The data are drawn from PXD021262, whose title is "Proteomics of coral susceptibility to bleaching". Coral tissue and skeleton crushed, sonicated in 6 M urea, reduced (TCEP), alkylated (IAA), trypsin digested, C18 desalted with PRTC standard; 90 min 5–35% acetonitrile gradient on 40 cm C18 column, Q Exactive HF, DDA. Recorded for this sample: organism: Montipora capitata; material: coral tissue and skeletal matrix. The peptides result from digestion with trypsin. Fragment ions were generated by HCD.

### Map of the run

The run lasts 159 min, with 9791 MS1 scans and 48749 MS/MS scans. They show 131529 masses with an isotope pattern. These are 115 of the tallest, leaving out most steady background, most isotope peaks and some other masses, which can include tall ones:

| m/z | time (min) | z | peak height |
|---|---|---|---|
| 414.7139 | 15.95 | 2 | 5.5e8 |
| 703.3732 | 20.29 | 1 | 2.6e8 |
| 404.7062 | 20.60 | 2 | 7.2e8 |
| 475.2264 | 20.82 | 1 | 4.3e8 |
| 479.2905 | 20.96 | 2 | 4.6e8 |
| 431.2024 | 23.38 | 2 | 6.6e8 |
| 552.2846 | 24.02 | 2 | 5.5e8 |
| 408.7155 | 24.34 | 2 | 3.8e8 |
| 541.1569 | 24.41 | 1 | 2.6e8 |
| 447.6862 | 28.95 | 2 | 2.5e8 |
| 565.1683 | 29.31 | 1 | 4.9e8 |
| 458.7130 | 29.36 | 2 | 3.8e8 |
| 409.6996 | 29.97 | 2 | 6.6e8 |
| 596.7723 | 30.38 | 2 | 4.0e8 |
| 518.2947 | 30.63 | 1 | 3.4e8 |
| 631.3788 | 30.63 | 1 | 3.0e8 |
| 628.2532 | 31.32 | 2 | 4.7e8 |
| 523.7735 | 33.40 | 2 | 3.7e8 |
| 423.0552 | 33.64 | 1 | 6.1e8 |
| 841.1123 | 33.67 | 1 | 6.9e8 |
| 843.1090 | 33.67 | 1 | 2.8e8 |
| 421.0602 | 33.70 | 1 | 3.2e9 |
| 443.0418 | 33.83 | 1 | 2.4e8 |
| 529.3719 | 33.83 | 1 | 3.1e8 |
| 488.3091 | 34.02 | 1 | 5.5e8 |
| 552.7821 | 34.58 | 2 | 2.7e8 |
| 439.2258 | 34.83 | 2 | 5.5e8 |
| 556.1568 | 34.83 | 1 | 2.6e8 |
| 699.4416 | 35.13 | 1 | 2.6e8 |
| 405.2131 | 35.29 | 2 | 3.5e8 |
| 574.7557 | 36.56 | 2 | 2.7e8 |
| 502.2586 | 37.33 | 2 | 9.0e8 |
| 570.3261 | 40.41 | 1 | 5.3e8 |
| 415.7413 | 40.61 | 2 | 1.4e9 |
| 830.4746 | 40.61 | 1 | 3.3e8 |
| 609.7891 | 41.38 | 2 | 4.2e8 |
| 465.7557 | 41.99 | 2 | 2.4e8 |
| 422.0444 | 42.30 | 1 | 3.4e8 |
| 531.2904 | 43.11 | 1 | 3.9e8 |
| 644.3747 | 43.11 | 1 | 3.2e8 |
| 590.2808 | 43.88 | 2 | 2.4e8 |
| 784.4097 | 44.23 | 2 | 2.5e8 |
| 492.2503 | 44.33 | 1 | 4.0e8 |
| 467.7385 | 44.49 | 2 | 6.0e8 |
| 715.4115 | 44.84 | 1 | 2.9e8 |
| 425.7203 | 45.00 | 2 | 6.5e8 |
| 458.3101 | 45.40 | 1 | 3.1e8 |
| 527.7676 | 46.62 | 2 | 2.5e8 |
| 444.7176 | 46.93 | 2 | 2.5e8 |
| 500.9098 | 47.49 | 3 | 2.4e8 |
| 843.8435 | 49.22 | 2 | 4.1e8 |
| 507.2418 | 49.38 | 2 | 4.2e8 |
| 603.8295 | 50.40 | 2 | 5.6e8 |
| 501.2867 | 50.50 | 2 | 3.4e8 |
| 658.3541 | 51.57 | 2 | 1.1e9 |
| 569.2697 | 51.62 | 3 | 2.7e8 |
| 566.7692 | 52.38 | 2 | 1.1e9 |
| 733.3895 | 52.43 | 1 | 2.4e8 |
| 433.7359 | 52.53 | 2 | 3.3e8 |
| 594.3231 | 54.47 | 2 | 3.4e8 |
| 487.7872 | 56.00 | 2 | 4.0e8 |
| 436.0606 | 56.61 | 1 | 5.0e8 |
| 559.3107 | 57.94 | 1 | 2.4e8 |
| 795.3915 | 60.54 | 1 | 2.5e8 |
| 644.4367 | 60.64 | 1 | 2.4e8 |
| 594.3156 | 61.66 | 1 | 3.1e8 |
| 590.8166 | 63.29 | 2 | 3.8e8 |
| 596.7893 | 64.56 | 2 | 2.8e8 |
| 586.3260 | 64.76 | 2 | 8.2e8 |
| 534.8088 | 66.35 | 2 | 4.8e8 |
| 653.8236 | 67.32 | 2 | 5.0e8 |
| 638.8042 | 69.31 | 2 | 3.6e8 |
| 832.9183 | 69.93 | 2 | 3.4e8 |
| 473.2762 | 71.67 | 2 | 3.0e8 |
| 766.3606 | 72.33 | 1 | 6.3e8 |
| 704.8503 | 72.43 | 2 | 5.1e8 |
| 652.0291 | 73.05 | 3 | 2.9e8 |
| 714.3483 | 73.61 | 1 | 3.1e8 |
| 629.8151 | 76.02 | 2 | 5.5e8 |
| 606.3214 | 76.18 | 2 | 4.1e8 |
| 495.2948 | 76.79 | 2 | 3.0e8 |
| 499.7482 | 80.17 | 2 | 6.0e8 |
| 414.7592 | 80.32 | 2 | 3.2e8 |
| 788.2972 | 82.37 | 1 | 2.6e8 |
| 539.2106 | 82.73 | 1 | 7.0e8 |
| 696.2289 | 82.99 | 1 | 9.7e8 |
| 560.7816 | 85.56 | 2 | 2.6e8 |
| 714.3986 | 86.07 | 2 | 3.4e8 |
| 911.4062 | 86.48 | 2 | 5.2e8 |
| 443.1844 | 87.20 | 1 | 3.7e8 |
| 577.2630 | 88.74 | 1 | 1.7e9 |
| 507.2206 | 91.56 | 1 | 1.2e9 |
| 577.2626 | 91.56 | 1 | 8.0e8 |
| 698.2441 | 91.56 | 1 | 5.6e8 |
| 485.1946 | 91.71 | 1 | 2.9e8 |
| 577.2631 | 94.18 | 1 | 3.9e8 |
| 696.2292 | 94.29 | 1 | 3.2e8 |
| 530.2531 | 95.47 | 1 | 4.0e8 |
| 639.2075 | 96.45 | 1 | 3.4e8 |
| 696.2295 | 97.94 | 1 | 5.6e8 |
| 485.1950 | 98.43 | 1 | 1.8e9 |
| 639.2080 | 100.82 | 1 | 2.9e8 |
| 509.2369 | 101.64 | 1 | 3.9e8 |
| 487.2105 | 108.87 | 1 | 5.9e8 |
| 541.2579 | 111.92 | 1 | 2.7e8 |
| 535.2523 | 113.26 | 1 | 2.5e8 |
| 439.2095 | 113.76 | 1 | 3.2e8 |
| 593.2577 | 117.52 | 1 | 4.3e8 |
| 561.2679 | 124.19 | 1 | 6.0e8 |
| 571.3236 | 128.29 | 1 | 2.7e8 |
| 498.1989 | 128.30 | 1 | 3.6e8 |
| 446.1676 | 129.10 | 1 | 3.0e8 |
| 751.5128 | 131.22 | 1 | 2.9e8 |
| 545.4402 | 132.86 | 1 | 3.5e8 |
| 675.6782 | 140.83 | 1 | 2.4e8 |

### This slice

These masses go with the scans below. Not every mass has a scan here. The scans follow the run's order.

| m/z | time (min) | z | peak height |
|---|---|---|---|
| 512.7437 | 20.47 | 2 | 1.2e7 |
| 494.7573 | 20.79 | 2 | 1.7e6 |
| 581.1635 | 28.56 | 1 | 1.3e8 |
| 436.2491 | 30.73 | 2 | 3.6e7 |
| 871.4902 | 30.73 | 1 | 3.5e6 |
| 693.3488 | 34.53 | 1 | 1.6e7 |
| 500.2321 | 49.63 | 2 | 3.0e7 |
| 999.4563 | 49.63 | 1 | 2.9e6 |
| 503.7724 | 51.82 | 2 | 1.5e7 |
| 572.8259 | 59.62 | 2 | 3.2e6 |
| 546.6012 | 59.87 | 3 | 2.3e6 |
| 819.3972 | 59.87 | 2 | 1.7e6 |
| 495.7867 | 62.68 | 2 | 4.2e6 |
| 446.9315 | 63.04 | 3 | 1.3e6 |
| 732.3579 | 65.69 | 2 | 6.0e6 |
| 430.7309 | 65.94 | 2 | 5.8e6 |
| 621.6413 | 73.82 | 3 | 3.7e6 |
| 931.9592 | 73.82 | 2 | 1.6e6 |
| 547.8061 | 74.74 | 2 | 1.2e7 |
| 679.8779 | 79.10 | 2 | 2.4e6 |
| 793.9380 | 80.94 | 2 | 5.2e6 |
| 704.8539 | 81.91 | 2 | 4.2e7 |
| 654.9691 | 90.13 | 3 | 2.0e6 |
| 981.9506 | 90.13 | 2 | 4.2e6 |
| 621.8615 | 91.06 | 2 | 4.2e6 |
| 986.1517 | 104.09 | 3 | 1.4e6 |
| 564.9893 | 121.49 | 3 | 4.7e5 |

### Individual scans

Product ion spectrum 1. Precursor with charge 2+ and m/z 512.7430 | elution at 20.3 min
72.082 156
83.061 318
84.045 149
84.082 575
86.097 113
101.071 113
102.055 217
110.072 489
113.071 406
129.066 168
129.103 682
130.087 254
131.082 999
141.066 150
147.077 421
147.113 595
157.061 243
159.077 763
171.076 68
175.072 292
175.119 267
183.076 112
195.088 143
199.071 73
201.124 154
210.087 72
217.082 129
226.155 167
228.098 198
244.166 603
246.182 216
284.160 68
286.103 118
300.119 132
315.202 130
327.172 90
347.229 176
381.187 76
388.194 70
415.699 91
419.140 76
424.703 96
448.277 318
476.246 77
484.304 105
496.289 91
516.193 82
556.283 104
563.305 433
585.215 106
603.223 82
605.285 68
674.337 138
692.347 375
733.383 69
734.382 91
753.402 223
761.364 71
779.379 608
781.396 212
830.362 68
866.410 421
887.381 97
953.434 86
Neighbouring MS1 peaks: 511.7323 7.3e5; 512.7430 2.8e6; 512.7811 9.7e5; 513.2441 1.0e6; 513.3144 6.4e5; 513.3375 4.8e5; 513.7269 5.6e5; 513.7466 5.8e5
Ion assignments:
Imm-V 72.082
Imm-E-H2O 84.045
Imm-K-NH3 84.082
Imm-E 102.055
y1-H2O 129.103
y1-NH3 130.087
a2 131.082
b2-H2O 141.066
int. SS-CO 147.077
y1 147.113
int. SS-H2O 157.061
b2 159.077
int. SS 175.072
int. SE-H2O 199.071
int. TV 201.124
int. SE 217.082
b3-H2O 228.098
y2 246.182
y3 347.229
y7-H2O 2+ 381.187
int. SSED 419.140
y8-H2O 2+ 424.703
y4 448.277
y5 563.305
y6-H2O 674.337
y6 692.347
y7-H2O 761.364
y7 779.379
y8 866.410
Candidates:
1) ASSSEDTTVK [99%]

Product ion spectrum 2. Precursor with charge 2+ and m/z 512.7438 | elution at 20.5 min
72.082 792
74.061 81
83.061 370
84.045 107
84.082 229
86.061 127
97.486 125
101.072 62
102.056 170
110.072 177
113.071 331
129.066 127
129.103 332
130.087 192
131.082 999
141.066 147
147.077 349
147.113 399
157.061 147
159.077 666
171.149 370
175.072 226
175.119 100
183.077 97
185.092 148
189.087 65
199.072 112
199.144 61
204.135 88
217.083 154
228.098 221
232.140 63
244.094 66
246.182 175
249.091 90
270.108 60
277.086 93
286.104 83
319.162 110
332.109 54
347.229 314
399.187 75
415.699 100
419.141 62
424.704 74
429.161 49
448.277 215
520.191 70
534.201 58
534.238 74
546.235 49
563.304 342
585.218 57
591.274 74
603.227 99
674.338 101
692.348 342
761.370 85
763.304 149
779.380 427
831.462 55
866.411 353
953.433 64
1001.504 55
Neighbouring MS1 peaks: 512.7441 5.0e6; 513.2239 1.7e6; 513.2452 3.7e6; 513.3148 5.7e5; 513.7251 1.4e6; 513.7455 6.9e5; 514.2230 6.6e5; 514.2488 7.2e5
Same precursor as scan 1 and at about the same time. Shared peaks include scan 1's y1, y2, y3, y4, y5, y6, y7 and y8.
Ion assignments:
Imm-V 72.082
Imm-T 74.061
Imm-E-H2O 84.045
Imm-K-NH3 84.082
Imm-E 102.056
y1-H2O 129.103
y1-NH3 130.087
a2 131.082
b2-H2O 141.066
int. SS-CO 147.077
y1 147.113
int. SS-H2O 157.061
b2 159.077
int. SS 175.072
int. SE-CO 189.087
int. SE-H2O 199.072
int. SE 217.083
b3-H2O 228.098
y2 246.182
int. SED 332.109
y3 347.229
int. SSED 419.141
y8-H2O 2+ 424.704
y4 448.277
y5 563.304
y6-H2O 674.338
y6 692.348
y7-H2O 761.370
y7 779.380
y8 866.411
Candidates:
1) ASSSEDTTVK [99%]

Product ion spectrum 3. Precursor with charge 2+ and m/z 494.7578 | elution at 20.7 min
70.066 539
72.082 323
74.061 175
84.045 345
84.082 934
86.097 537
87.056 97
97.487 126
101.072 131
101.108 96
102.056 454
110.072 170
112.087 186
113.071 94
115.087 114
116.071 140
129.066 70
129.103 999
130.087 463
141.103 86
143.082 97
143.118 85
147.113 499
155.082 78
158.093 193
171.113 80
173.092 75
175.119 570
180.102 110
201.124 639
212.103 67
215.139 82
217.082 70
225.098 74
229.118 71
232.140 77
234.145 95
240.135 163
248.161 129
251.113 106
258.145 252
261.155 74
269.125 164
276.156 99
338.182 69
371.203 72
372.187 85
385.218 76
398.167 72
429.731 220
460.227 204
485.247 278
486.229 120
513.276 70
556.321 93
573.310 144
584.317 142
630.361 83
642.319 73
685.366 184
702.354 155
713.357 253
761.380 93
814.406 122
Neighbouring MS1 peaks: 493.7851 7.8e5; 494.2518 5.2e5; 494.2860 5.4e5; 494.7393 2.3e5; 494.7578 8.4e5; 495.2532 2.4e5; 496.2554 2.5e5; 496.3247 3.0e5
Ion assignments:
Imm-E-H2O 84.045
Imm-L/I 86.097
Imm-N 87.056
a1 102.056
Imm-R-NH3 112.087
y1-NH3 158.093
y1 175.119
y2 232.140
b2-NH3 269.125
b3-NH3 398.167
y7 2+ 429.731
y4 460.227
precursor-H2O 2+ 485.247
int. REIN 513.276
y5 573.310
b5 642.319
y6 702.354
Candidates:
1) EREINNGR isolated at M+1 [90%]

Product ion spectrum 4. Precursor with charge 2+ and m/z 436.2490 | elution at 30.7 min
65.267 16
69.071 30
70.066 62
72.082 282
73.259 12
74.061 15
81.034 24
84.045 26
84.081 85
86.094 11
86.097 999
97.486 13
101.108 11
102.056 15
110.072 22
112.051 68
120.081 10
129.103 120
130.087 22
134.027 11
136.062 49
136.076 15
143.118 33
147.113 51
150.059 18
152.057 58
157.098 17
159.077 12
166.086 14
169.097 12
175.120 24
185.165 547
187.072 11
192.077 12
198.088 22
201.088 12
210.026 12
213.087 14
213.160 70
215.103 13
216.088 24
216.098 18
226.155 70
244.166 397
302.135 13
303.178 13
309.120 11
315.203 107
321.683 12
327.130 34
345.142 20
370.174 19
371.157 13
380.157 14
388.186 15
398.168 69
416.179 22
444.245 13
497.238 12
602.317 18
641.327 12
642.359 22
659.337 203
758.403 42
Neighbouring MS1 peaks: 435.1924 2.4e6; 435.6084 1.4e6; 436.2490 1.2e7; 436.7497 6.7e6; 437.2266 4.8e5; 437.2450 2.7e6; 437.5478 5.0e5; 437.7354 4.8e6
Ion assignments:
Imm-P 70.066
Imm-V 72.082
Imm-T 74.061
Imm-E-H2O 84.045
Imm-K-NH3 84.081
Imm-L/I 86.097
Imm-K 101.108
Imm-E 102.056
y1-H2O 129.103
y1-NH3 130.087
y1 147.113
int. VG 157.098
int. GT 159.077
int. AP 169.097
a2 185.165
int. GGT-H2O 198.088
int. EA 201.088
b2 213.160
int. GGT 216.098
y2-H2O 226.155
y2 244.166
int. TEA 302.135
y3 315.203
int. GGTE 345.142
y4 444.245
y6 602.317
y7-H2O 641.327
y7 659.337
y8 758.403
Candidates:
1) IVGGTEAPK [99%]

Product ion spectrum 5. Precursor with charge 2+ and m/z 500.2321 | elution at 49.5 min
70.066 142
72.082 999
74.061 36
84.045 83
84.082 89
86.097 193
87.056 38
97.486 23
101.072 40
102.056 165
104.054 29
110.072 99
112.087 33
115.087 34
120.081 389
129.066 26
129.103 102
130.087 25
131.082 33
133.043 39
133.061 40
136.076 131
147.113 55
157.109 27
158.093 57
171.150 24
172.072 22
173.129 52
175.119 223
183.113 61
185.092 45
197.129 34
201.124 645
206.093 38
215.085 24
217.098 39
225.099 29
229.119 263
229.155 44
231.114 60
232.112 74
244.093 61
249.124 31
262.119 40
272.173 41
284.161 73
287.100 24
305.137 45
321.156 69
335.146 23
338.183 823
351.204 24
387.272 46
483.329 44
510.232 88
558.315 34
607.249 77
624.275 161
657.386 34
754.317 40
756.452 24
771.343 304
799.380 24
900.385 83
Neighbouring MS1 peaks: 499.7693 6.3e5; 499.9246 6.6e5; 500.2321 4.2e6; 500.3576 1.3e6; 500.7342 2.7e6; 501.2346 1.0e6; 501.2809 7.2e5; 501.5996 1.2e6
Ion assignments:
Imm-V 72.082
Imm-E-H2O 84.045
Imm-N 87.056
Imm-E 102.056
Imm-R-NH3 112.087
Imm-F 120.081
Imm-Y 136.076
y1-H2O 157.109
y1-NH3 158.093
int. NG 172.072
y1 175.119
a2 201.124
b2 229.119
int. FN 262.119
int. NGD 287.100
y2-NH3 321.156
y2 338.183
y4 510.232
y5-NH3 607.249
y5 624.275
y6-NH3 754.317
y6 771.343
y7 900.385
Candidates:
1) VEFNGDYR [99%]

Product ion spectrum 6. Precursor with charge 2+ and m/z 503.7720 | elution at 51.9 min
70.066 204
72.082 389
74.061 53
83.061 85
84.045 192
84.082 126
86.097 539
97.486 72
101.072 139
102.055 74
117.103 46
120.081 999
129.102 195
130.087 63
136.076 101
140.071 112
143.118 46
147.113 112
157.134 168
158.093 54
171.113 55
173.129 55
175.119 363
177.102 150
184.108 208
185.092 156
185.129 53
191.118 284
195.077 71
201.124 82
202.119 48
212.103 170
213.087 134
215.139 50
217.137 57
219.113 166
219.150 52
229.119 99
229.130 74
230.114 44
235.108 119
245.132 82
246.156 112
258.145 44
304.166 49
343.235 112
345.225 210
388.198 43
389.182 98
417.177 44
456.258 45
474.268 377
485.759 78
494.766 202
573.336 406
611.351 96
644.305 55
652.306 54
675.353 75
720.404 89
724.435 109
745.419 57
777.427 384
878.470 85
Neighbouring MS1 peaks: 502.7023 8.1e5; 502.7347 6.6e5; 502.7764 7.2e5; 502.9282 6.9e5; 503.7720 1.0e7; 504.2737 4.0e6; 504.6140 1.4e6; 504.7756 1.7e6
Ion assignments:
Imm-V 72.082
Imm-T 74.061
Imm-E-H2O 84.045
a1 101.072
Imm-E 102.055
Imm-F 120.081
int. VA-CO 143.118
y1-NH3 158.093
int. VA 171.113
y1 175.119
int. VE-CO 201.124
a2 202.119
b2-H2O 212.103
b2-NH3 213.087
int. VE 229.119
y2-NH3 229.130
b2 230.114
y2 246.156
int. GFV 304.166
y3 345.225
b4-NH3 417.177
y4-H2O 456.258
y4 474.268
precursor-H2O 2+ 494.766
y5 573.336
b6-H2O 644.305
y6 720.404
y7 777.427
y8 878.470
Candidates:
1) QTGFVEVAR [99%]

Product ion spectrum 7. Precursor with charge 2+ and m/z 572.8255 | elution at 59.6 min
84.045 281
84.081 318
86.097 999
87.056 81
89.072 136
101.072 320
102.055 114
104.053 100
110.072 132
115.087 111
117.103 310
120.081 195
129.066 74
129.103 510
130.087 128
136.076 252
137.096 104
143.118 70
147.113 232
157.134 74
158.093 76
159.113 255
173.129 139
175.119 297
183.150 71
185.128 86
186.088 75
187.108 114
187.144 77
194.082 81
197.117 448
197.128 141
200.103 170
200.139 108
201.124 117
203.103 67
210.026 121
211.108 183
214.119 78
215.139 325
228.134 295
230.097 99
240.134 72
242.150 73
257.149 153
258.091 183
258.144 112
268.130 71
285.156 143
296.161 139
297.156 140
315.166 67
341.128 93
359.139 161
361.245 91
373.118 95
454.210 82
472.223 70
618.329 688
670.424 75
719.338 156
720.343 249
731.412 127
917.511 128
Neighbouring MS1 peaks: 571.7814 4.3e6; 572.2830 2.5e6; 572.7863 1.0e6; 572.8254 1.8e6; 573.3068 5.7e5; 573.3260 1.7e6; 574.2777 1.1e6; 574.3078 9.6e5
Ion assignments:
Imm-Q-NH3 84.045
Imm-K-NH3 84.081
Imm-L/I 86.097
Imm-Q 101.072
y1-H2O 129.103
y1-NH3 130.087
y1 147.113
a2 200.139
b2-NH3 211.108
b2 228.134
b3-H2O 297.156
b3 315.166
int. PC[+57.0215]T-H2O 341.128
int. PC[+57.0215]T 359.139
y3 361.245
int. IPC[+57.0215]T 472.223
y5 618.329
y6 731.412
y8 917.511
Candidates:
1) VQSVIPC[+57.0215]TIK [99%]

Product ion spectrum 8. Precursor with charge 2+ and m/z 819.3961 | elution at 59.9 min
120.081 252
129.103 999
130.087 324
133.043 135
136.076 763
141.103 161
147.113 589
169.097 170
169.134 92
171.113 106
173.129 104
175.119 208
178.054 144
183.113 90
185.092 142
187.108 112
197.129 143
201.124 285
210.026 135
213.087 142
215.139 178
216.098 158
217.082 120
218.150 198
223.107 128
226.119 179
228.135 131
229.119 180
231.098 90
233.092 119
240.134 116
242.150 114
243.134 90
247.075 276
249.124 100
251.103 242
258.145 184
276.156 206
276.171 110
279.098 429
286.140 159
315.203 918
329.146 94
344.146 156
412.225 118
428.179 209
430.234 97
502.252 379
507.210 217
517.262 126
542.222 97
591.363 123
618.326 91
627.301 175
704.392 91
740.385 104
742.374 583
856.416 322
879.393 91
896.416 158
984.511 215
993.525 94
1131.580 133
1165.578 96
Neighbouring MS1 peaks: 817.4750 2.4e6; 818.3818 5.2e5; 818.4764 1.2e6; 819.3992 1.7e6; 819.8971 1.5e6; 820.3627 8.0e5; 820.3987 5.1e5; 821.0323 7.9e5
Ion assignments:
Imm-F 120.081
y1-H2O 129.103
y1-NH3 130.087
Imm-Y 136.076
int. PA-CO 141.103
y1 147.113
int. PA 169.097
int. DP-CO 185.092
y2-NH3 201.124
int. DP 213.087
int. QS 216.098
y2 218.150
int. PQ 226.119
int. DL 229.119
a2 251.103
int. FK 276.171
b2 279.098
y3 315.203
int. DLD 344.146
int. PQSD 428.179
y4 430.234
b4 507.210
y5 517.262
y7 742.374
y8 856.416
b7-NH3 879.393
b7 896.416
y9 984.511
y10 1131.580
Candidates:
1) YDLDFKNPQSDPAK [99%]

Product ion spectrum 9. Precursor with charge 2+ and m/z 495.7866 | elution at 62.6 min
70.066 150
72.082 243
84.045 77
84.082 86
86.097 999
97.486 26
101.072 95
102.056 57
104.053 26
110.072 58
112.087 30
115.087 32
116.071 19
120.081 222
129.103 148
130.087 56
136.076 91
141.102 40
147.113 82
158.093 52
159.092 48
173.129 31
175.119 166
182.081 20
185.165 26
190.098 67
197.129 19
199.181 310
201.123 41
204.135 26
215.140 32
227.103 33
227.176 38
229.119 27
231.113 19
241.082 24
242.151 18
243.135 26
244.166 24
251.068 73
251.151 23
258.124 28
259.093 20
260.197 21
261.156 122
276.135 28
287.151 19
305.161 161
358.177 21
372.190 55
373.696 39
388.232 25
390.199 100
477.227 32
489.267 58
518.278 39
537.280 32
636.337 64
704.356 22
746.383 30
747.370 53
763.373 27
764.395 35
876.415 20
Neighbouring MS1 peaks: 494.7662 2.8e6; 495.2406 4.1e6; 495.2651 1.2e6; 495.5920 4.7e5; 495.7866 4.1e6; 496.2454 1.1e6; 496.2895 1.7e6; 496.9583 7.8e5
Ion assignments:
Imm-V 72.082
Imm-E-H2O 84.045
Imm-K-NH3 84.082
Imm-L/I 86.097
Imm-Q 101.072
Imm-E 102.056
Imm-F 120.081
y1-H2O 129.103
y1-NH3 130.087
y1 147.113
a2 199.181
int. VE-CO 201.123
y2 204.135
b2 227.176
int. VE 229.119
int. IQ 242.151
y3 261.156
int. QF 276.135
y4-H2O 372.190
y7-H2O 2+ 373.696
y4 390.199
y5 489.267
y6 636.337
y7-H2O 746.383
y7-NH3 747.370
y7 764.395
Candidates:
1) LIQFVEGGK [99%]

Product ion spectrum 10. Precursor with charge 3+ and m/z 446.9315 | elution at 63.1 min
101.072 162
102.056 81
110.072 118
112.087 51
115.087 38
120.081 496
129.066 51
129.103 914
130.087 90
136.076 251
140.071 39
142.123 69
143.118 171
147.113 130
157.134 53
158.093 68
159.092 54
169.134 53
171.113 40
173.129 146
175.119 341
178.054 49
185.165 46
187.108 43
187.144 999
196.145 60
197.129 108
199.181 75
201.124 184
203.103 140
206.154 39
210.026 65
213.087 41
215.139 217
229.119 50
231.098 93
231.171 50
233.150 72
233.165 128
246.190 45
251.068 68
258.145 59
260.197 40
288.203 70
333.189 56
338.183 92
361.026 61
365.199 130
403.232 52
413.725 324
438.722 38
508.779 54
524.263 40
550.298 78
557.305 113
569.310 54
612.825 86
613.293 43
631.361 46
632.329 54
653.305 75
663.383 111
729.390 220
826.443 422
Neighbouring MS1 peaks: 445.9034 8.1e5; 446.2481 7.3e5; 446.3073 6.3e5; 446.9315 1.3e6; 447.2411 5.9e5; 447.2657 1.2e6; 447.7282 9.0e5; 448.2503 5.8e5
Ion assignments: no assignments
Candidates: no peptide assigned

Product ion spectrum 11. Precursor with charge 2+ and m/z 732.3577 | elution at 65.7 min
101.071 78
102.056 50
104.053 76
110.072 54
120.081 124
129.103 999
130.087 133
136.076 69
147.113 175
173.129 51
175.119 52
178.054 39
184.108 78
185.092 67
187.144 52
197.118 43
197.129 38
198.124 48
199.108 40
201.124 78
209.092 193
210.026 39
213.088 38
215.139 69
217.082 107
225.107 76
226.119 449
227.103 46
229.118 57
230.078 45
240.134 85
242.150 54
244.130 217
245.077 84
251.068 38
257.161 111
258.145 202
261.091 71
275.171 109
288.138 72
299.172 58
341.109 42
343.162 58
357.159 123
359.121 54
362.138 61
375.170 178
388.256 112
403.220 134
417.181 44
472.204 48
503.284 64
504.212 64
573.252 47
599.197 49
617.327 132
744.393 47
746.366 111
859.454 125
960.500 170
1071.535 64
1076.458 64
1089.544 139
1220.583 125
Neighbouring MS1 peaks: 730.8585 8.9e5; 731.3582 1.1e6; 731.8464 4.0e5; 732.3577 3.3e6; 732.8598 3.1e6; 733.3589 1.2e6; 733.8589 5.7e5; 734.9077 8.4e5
Ion assignments:
Imm-Q 101.071
Imm-E 102.056
Imm-M 104.053
y1-H2O 129.103
y1-NH3 130.087
y1 147.113
b2-H2O 226.119
b2-NH3 227.103
b2 244.130
y2-H2O 257.161
y2-NH3 258.145
y2 275.171
int. END-H2O 341.109
int. NDL 343.162
int. END 359.121
int. M[+15.9949]E[+14.0157]A 362.138
y3 388.256
int. LEND 472.204
y4 503.284
y5 617.327
y6 746.366
y7 859.454
b9 1076.458
y10 1220.583
Candidates:
1) DKM[+15.9949]E[+14.0157]ALENDLQK [85%]

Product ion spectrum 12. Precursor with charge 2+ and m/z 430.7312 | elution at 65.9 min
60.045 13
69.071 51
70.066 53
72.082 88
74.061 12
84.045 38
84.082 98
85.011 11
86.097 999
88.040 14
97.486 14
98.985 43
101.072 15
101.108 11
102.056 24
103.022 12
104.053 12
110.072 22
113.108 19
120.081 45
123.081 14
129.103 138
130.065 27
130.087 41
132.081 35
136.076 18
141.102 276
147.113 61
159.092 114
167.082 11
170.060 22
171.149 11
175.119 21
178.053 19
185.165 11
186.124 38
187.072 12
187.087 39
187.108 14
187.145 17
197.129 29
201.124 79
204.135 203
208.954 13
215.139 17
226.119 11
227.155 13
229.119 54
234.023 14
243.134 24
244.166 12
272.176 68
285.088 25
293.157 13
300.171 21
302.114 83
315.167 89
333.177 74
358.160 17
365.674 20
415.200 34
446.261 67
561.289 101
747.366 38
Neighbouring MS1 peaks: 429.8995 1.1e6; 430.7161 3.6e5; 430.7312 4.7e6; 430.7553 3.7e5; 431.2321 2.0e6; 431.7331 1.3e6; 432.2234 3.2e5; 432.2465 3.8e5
Ion assignments: no assignments
Candidates: no peptide assigned

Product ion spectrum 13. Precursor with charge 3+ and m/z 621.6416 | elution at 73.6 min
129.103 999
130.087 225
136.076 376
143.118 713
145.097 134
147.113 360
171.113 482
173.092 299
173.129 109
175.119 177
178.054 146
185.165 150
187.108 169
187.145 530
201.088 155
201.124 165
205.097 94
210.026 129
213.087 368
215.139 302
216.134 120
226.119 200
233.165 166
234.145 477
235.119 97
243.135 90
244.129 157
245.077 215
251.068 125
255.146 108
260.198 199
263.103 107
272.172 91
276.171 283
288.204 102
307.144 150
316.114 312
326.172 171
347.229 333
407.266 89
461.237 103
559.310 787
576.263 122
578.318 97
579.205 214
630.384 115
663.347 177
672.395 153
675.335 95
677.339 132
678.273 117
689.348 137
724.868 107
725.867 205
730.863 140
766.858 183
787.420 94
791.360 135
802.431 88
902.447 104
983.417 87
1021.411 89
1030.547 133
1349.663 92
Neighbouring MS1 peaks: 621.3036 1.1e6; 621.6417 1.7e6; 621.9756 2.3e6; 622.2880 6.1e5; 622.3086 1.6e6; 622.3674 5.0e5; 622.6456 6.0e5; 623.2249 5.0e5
Ion assignments:
y1-H2O 129.103
y1-NH3 130.087
a2 143.118
y1 147.113
b2 171.113
y2-H2O 216.134
y2 234.145
int. AED 316.114
int. DIP 326.172
y3 347.229
y5 559.310
y6 672.395
y12 2+ 675.335
y13 2+ 724.868
y7 787.420
y8 902.447
y9 1030.547
y12 1349.663
Candidates:
1) VAEDVGFDKN[+0.9840]DIPDLSK [99%]

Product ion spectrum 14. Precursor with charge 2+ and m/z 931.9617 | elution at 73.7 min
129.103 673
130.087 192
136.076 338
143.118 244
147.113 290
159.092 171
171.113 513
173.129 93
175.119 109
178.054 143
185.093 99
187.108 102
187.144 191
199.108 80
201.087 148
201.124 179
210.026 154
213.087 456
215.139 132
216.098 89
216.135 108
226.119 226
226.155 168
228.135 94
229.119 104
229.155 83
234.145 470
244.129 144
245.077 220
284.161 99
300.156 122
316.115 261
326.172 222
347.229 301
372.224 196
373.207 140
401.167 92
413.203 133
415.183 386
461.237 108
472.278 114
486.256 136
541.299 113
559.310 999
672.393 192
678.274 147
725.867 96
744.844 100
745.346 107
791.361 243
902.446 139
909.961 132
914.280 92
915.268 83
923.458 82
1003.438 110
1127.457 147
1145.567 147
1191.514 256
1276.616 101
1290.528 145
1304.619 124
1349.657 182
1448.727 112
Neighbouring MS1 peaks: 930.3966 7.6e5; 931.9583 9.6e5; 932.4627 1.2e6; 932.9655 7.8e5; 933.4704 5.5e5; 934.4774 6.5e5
The same neutral mass as scan 13, at another charge and at about the same time. The peaks in common include that scan's b2, y1, y2, y3, y5, y6, y8 and y12.
Ion assignments:
y1-H2O 129.103
y1-NH3 130.087
a2 143.118
y1 147.113
b2 171.113
int. LS-CO 173.129
int. PD-CO 185.093
int. AE 201.087
int. LS 201.124
int. PD 213.087
y2-H2O 216.135
int. DI 229.119
y2 234.145
int. DK 244.129
int. ED 245.077
b3 300.156
int. AED 316.115
int. DIP 326.172
y3 347.229
int. EDVG 401.167
int. PDLS 413.203
b4 415.183
y5-H2O 541.299
y5 559.310
y6 672.393
y8 902.446
y10 1145.567
b11 1191.514
y12 1349.657
y13 1448.727
Candidates:
1) VAEDVGFDKN[+0.9840]DIPDLSK [95%]

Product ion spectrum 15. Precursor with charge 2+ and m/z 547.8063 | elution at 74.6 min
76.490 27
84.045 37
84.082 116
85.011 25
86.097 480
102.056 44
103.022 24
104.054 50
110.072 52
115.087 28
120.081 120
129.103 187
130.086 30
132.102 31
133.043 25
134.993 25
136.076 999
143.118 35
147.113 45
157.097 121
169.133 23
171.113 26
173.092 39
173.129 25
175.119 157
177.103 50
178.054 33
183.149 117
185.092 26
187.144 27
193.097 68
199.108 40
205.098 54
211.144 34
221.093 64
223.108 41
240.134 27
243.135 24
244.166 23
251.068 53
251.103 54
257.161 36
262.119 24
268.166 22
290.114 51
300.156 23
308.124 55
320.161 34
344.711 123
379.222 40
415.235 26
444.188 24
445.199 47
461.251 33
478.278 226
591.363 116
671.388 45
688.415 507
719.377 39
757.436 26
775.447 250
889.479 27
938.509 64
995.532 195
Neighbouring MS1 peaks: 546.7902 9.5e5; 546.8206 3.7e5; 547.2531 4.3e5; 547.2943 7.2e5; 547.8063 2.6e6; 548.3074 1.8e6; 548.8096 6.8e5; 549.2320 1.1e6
Ion assignments:
Imm-L/I 86.097
Imm-F 120.081
a2 129.103
Imm-Y 136.076
int. IG-CO 143.118
b2 157.097
int. IG 171.113
y1 175.119
int. GF-CO 177.103
int. PI-CO 183.149
int. SP 185.092
int. GY-CO 193.097
int. GF 205.098
int. PI 211.144
int. GY 221.093
int. YS-CO 223.108
int. YS 251.103
y2-NH3 257.161
int. PIG 268.166
int. GYS-H2O 290.114
int. GYS 308.124
b3 320.161
y6 2+ 344.711
y7-H2O 2+ 379.222
int. PIGF 415.235
y4-NH3 461.251
y4 478.278
y5 591.363
y6-NH3 671.388
y6 688.415
y7-H2O 757.436
y7 775.447
y8 938.509
y9 995.532
Candidates:
1) VGYSPIGFVR [99%]

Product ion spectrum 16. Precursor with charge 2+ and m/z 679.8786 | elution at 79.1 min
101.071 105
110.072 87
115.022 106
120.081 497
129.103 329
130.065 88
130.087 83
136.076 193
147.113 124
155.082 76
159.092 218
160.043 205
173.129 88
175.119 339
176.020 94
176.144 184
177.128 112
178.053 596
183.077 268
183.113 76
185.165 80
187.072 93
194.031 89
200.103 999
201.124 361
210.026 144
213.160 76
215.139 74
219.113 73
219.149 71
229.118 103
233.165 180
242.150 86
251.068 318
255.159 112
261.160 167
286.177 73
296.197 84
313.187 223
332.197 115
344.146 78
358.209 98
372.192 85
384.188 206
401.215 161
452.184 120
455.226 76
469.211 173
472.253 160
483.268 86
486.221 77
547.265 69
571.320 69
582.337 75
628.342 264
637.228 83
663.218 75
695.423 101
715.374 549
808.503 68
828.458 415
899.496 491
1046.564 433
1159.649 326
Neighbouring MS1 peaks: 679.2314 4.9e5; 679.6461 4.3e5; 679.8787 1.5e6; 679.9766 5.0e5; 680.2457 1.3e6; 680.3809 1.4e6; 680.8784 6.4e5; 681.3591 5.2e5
Ion assignments:
Imm-Q 101.071
Imm-F 120.081
int. LS-CO 173.129
y1 175.119
b2-NH3 183.077
int. LS-H2O 183.113
b2 200.103
int. LS 201.124
int. FA 219.113
int. LF-CO 233.165
int. QL 242.150
int. LF 261.160
b3 313.187
int. LFA 332.197
y3-NH3 384.188
y3 401.215
y4-NH3 455.226
y4 472.253
y5 571.320
y6 628.342
y7 715.374
y8 828.458
y9 899.496
y10 1046.564
y11 1159.649
Candidates:
1) AQLFALSGVAPER [99%]

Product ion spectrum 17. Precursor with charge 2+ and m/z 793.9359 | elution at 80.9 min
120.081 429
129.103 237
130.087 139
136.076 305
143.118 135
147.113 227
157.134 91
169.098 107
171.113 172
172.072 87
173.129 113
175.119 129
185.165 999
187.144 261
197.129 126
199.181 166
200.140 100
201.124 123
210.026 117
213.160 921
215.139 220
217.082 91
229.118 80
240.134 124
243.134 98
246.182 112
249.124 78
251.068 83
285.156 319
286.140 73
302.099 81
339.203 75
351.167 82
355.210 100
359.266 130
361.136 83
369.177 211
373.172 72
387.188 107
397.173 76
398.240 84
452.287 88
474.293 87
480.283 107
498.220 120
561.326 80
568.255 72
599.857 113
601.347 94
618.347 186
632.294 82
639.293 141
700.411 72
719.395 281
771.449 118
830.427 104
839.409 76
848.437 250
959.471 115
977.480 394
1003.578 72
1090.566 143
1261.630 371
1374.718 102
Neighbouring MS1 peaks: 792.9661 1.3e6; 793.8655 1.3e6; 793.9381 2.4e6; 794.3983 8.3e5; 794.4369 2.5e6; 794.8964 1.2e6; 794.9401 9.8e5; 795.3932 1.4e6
Ion assignments:
y1-H2O 129.103
y1-NH3 130.087
int. IG-CO 143.118
y1 147.113
int. IG 171.113
int. GN 172.072
a2 185.165
int. DL-CO 201.124
b2 213.160
int. LE-CO 215.139
int. DL 229.118
int. LE 243.134
y2 246.182
int. IGN 285.156
y3 359.266
int. TGSD 361.136
int. GSDL 373.172
int. LIGN 398.240
y4 474.293
b5-NH3 480.283
y5 561.326
y6 618.347
y7 719.395
y8-H2O 830.427
y8 848.437
y9-H2O 959.471
y9 977.480
y10 1090.566
y12 1261.630
y13 1374.718
Candidates:
1) VLIGNLEETGSDLVK [99%]

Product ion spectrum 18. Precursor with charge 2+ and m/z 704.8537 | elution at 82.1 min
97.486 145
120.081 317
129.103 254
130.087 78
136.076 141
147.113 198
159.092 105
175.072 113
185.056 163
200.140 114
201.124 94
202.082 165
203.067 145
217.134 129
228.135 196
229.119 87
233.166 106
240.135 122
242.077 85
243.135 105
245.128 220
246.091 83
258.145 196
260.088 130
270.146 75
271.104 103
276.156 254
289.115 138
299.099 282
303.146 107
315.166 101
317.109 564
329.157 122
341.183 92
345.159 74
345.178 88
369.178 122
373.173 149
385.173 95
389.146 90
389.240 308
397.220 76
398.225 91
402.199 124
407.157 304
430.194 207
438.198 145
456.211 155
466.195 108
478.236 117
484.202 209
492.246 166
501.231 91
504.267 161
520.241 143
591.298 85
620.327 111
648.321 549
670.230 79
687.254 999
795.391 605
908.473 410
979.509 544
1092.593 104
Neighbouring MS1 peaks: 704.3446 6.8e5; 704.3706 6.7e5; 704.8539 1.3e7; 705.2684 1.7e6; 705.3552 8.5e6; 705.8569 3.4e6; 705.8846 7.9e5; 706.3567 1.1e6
Ion assignments:
Imm-F 120.081
y1-H2O 129.103
y1-NH3 130.087
y1 147.113
a2 175.072
b2-H2O 185.056
int. NL-CO 200.140
int. DI-CO 201.124
int. SN 202.082
b2 203.067
int. NL 228.135
int. DI 229.119
int. GSD-H2O 242.077
int. IE 243.135
y2-H2O 258.145
int. GSD 260.088
y2 276.156
a3 289.115
b3-H2O 299.099
int. SNL 315.166
b3 317.109
int. GSDI 373.173
y3 389.240
a4 402.199
int. FGSD 407.157
b4 430.194
b5-NH3 484.202
b5 501.231
y4 504.267
y5 591.298
y6 648.321
y7 795.391
y8 908.473
y9 979.509
y10 1092.593
Candidates:
1) DSNLALFGSDIEK [99%]

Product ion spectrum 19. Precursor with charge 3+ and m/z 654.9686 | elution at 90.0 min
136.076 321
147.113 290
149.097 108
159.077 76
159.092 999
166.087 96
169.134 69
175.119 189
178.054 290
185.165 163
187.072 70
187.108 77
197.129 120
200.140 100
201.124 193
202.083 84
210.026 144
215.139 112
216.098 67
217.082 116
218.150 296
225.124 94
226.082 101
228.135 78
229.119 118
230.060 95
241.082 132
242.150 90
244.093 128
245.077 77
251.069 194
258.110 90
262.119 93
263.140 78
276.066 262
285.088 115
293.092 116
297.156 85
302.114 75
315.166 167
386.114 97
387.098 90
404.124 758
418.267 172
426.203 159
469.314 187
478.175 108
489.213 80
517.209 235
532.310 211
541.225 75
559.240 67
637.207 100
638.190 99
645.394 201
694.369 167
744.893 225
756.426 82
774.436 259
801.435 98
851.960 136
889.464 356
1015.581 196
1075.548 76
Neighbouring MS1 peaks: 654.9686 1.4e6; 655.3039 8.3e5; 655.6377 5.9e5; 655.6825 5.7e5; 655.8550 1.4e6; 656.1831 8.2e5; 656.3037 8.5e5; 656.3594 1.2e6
Ion assignments:
y1 147.113
Imm-W 159.092
y2-H2O 200.140
y2-NH3 201.124
int. NS 202.083
int. DQ-CO 216.098
int. DE-CO 217.082
y2 218.150
int. LN 228.135
int. QL 242.150
int. DQ 244.093
int. DE 245.077
int. QE 258.110
b2 276.066
int. LNS-H2O 297.156
int. WD 302.114
int. LNS 315.166
b3-H2O 386.114
b3-NH3 387.098
b3 404.124
y4 418.267
a4 489.213
b4 517.209
y5 532.310
y6 645.394
y7-H2O 756.426
y7 774.436
y8 889.464
y9 1075.548
Candidates:
1) C[+57.0215]DQLQENWDELNSLAK [99%]

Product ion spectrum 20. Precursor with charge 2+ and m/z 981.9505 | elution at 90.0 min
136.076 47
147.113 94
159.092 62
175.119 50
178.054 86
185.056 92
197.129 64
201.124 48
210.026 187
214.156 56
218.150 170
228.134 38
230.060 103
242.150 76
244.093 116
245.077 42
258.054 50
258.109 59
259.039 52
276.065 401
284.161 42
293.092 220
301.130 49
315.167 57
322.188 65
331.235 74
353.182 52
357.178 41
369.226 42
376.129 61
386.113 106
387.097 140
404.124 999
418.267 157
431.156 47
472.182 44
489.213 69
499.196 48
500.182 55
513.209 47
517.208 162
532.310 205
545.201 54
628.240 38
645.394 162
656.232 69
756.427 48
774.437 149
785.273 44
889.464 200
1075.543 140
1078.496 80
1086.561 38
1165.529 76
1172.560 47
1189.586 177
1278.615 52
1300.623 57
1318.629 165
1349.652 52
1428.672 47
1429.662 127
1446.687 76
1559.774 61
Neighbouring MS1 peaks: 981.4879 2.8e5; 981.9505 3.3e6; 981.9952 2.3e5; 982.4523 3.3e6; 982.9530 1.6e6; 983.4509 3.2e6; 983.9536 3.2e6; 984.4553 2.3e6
Same neutral mass as scan 19, at another charge and at about the same time. Recurring here: scan 19's y1, y2, y4, y5, y6, y7, y8 and y9.
Ion assignments:
y1 147.113
Imm-W 159.092
y2-NH3 201.124
int. QL-CO 214.156
y2 218.150
int. LN 228.134
int. QL 242.150
int. DQ 244.093
int. DE 245.077
b2-H2O 258.054
int. QE 258.109
b2 276.065
int. NW 301.130
int. LNS 315.167
y3 331.235
int. DQL 357.178
a3 376.129
b3-H2O 386.113
b3-NH3 387.097
b3 404.124
y4 418.267
int. WDE 431.156
a4 489.213
b4-H2O 499.196
b4-NH3 500.182
b4 517.208
y5 532.310
int. ENWD 545.201
b5-NH3 628.240
y6 645.394
y7-H2O 756.427
y7 774.437
y8 889.464
y9 1075.543
y10-NH3 1172.560
y10 1189.586
y11-H2O 1300.623
y11 1318.629
y12-H2O 1428.672
y12-NH3 1429.662
y12 1446.687
y13 1559.774
Candidates:
1) C[+57.0215]DQLQENWDELNSLAK [99%]

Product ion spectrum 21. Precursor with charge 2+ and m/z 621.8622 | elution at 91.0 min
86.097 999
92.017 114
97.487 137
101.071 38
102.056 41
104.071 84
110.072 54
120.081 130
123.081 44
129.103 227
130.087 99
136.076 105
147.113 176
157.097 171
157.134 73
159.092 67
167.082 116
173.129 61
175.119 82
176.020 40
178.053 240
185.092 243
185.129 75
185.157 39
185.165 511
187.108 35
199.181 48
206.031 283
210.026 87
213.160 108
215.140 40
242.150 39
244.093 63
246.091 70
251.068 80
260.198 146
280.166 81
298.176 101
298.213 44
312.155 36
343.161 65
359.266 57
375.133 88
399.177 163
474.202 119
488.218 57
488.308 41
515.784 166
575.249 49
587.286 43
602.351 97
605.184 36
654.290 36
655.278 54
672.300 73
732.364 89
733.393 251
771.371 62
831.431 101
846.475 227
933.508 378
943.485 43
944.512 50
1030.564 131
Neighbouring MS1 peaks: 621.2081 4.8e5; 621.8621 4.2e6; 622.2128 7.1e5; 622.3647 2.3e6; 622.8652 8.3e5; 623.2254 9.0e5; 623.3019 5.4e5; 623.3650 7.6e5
Ion assignments:
Imm-L/I 86.097
Imm-E 102.056
y1-H2O 129.103
y1-NH3 130.087
y1 147.113
int. PS-CO 157.097
int. PS-H2O 167.082
int. PS 185.092
a2 185.165
b2 213.160
int. NE 244.093
int. MN 246.091
y2 260.198
int. LPS-H2O 280.166
int. LPS 298.176
int. NEV 343.161
y3 359.266
int. MNE 375.133
int. MNEV 474.202
int. IMNE 488.218
y4 488.308
y9 2+ 515.784
y5 602.351
int. PSIMNE 672.300
y6 733.393
y7 846.475
y8 933.508
y9 1030.564
Candidates:
1) VLPSIMNEVLK [99%]

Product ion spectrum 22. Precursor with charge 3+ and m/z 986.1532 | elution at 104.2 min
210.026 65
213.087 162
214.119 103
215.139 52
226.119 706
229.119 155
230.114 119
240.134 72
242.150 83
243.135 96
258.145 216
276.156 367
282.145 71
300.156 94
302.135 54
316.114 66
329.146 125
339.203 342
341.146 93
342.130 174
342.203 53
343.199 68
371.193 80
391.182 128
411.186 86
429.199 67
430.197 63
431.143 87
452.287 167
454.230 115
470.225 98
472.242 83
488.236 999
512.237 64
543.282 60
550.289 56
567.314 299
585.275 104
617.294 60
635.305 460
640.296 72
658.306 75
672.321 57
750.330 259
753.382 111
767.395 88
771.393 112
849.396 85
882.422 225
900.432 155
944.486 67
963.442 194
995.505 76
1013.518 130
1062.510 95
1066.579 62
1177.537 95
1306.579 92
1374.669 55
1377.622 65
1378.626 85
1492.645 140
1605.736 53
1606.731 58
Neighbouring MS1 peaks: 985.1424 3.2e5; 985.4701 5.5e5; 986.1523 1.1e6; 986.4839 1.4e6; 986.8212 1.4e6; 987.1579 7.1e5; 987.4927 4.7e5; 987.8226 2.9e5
Ion assignments:
int. PD 213.087
int. VN 214.119
int. LE-CO 215.139
int. PQ 226.119
b2 229.119
int. TQ 230.114
int. QL 242.150
int. LE 243.135
y2-H2O 258.145
y2 276.156
b3-H2O 282.145
b3 300.156
int. AET 302.135
int. DAE 316.114
int. DVN 329.146
int. IPQ 339.203
int. PDE 342.130
int. LLD 342.203
int. TQL 343.199
int. QLE 371.193
y3 391.182
b4-H2O 411.186
b4 429.199
int. AETQ 430.197
int. DAED 431.143
int. IPQL 452.287
y4-H2O 470.225
int. ETQL 472.242
y4 488.236
b5-H2O 512.237
int. PQLLD 567.314
y5-H2O 617.294
y5 635.305
b6-H2O 640.296
b6 658.306
y6 750.330
b7-H2O 753.382
b7 771.393
y7 849.396
b8-H2O 882.422
b8 900.432
y8 963.442
b9-H2O 995.505
b9 1013.518
y9 1062.510
y10 1177.537
y11 1306.579
y12 1377.622
y12 isotope 1378.626
y13 1492.645
y14 1605.736
y14 isotope 1606.731
Candidates:
1) EVAETQLEIPQLLDAEDVNVDFPDEK [99%]

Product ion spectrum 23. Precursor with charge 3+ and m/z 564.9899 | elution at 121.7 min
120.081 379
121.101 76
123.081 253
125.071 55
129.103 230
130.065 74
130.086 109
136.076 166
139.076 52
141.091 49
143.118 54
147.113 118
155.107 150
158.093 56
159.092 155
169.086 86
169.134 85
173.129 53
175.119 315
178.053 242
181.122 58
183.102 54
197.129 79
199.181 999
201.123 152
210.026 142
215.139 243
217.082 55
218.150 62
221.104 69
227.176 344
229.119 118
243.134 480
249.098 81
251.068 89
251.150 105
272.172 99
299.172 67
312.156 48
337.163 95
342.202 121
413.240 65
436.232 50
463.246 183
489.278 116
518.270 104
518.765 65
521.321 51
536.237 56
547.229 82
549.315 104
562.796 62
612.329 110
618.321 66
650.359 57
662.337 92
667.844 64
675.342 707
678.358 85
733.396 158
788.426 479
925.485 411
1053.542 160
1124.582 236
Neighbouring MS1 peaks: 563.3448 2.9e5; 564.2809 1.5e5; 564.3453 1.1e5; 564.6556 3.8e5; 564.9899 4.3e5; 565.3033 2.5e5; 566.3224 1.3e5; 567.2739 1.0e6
Ion assignments: no assignments
Candidates: no confident match
A peptide near this m/z would explain some peaks: LILEVAQHLGENTVR, 3+, precursor 564.66. Ions: y1 175.119, b2 227.176, y4 489.278, y5 618.321, y6 675.342, y7 788.426, y8 925.485, y9 1053.542, y10 1124.582

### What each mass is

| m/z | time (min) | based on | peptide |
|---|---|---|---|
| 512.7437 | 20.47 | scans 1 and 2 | ASSSEDTTVK |
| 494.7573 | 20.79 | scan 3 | EREINNGR isolated at M+1 |
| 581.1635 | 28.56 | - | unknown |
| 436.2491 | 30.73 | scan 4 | IVGGTEAPK |
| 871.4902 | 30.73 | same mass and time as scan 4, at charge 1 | IVGGTEAPK |
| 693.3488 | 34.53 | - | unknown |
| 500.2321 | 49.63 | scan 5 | VEFNGDYR |
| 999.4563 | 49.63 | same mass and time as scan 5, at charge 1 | VEFNGDYR |
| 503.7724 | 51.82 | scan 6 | QTGFVEVAR |
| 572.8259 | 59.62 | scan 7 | VQSVIPC[+57.0215]TIK |
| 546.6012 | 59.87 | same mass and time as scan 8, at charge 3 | YDLDFKNPQSDPAK |
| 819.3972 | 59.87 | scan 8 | YDLDFKNPQSDPAK |
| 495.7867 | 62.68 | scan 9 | LIQFVEGGK |
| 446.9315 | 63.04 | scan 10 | unknown |
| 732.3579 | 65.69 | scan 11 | DKM[+15.9949]E[+14.0157]ALENDLQK |
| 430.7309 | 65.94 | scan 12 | unknown |
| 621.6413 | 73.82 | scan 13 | VAEDVGFDKN[+0.9840]DIPDLSK |
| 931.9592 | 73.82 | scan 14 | VAEDVGFDKN[+0.9840]DIPDLSK |
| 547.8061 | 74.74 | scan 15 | VGYSPIGFVR |
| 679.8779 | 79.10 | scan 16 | AQLFALSGVAPER |
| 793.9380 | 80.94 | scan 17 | VLIGNLEETGSDLVK |
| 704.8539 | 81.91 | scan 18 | DSNLALFGSDIEK |
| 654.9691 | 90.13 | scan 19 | C[+57.0215]DQLQENWDELNSLAK |
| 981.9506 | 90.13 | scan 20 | C[+57.0215]DQLQENWDELNSLAK |
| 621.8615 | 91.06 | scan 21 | VLPSIMNEVLK |
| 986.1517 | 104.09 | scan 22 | EVAETQLEIPQLLDAEDVNVDFPDEK |
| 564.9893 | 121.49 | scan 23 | unknown |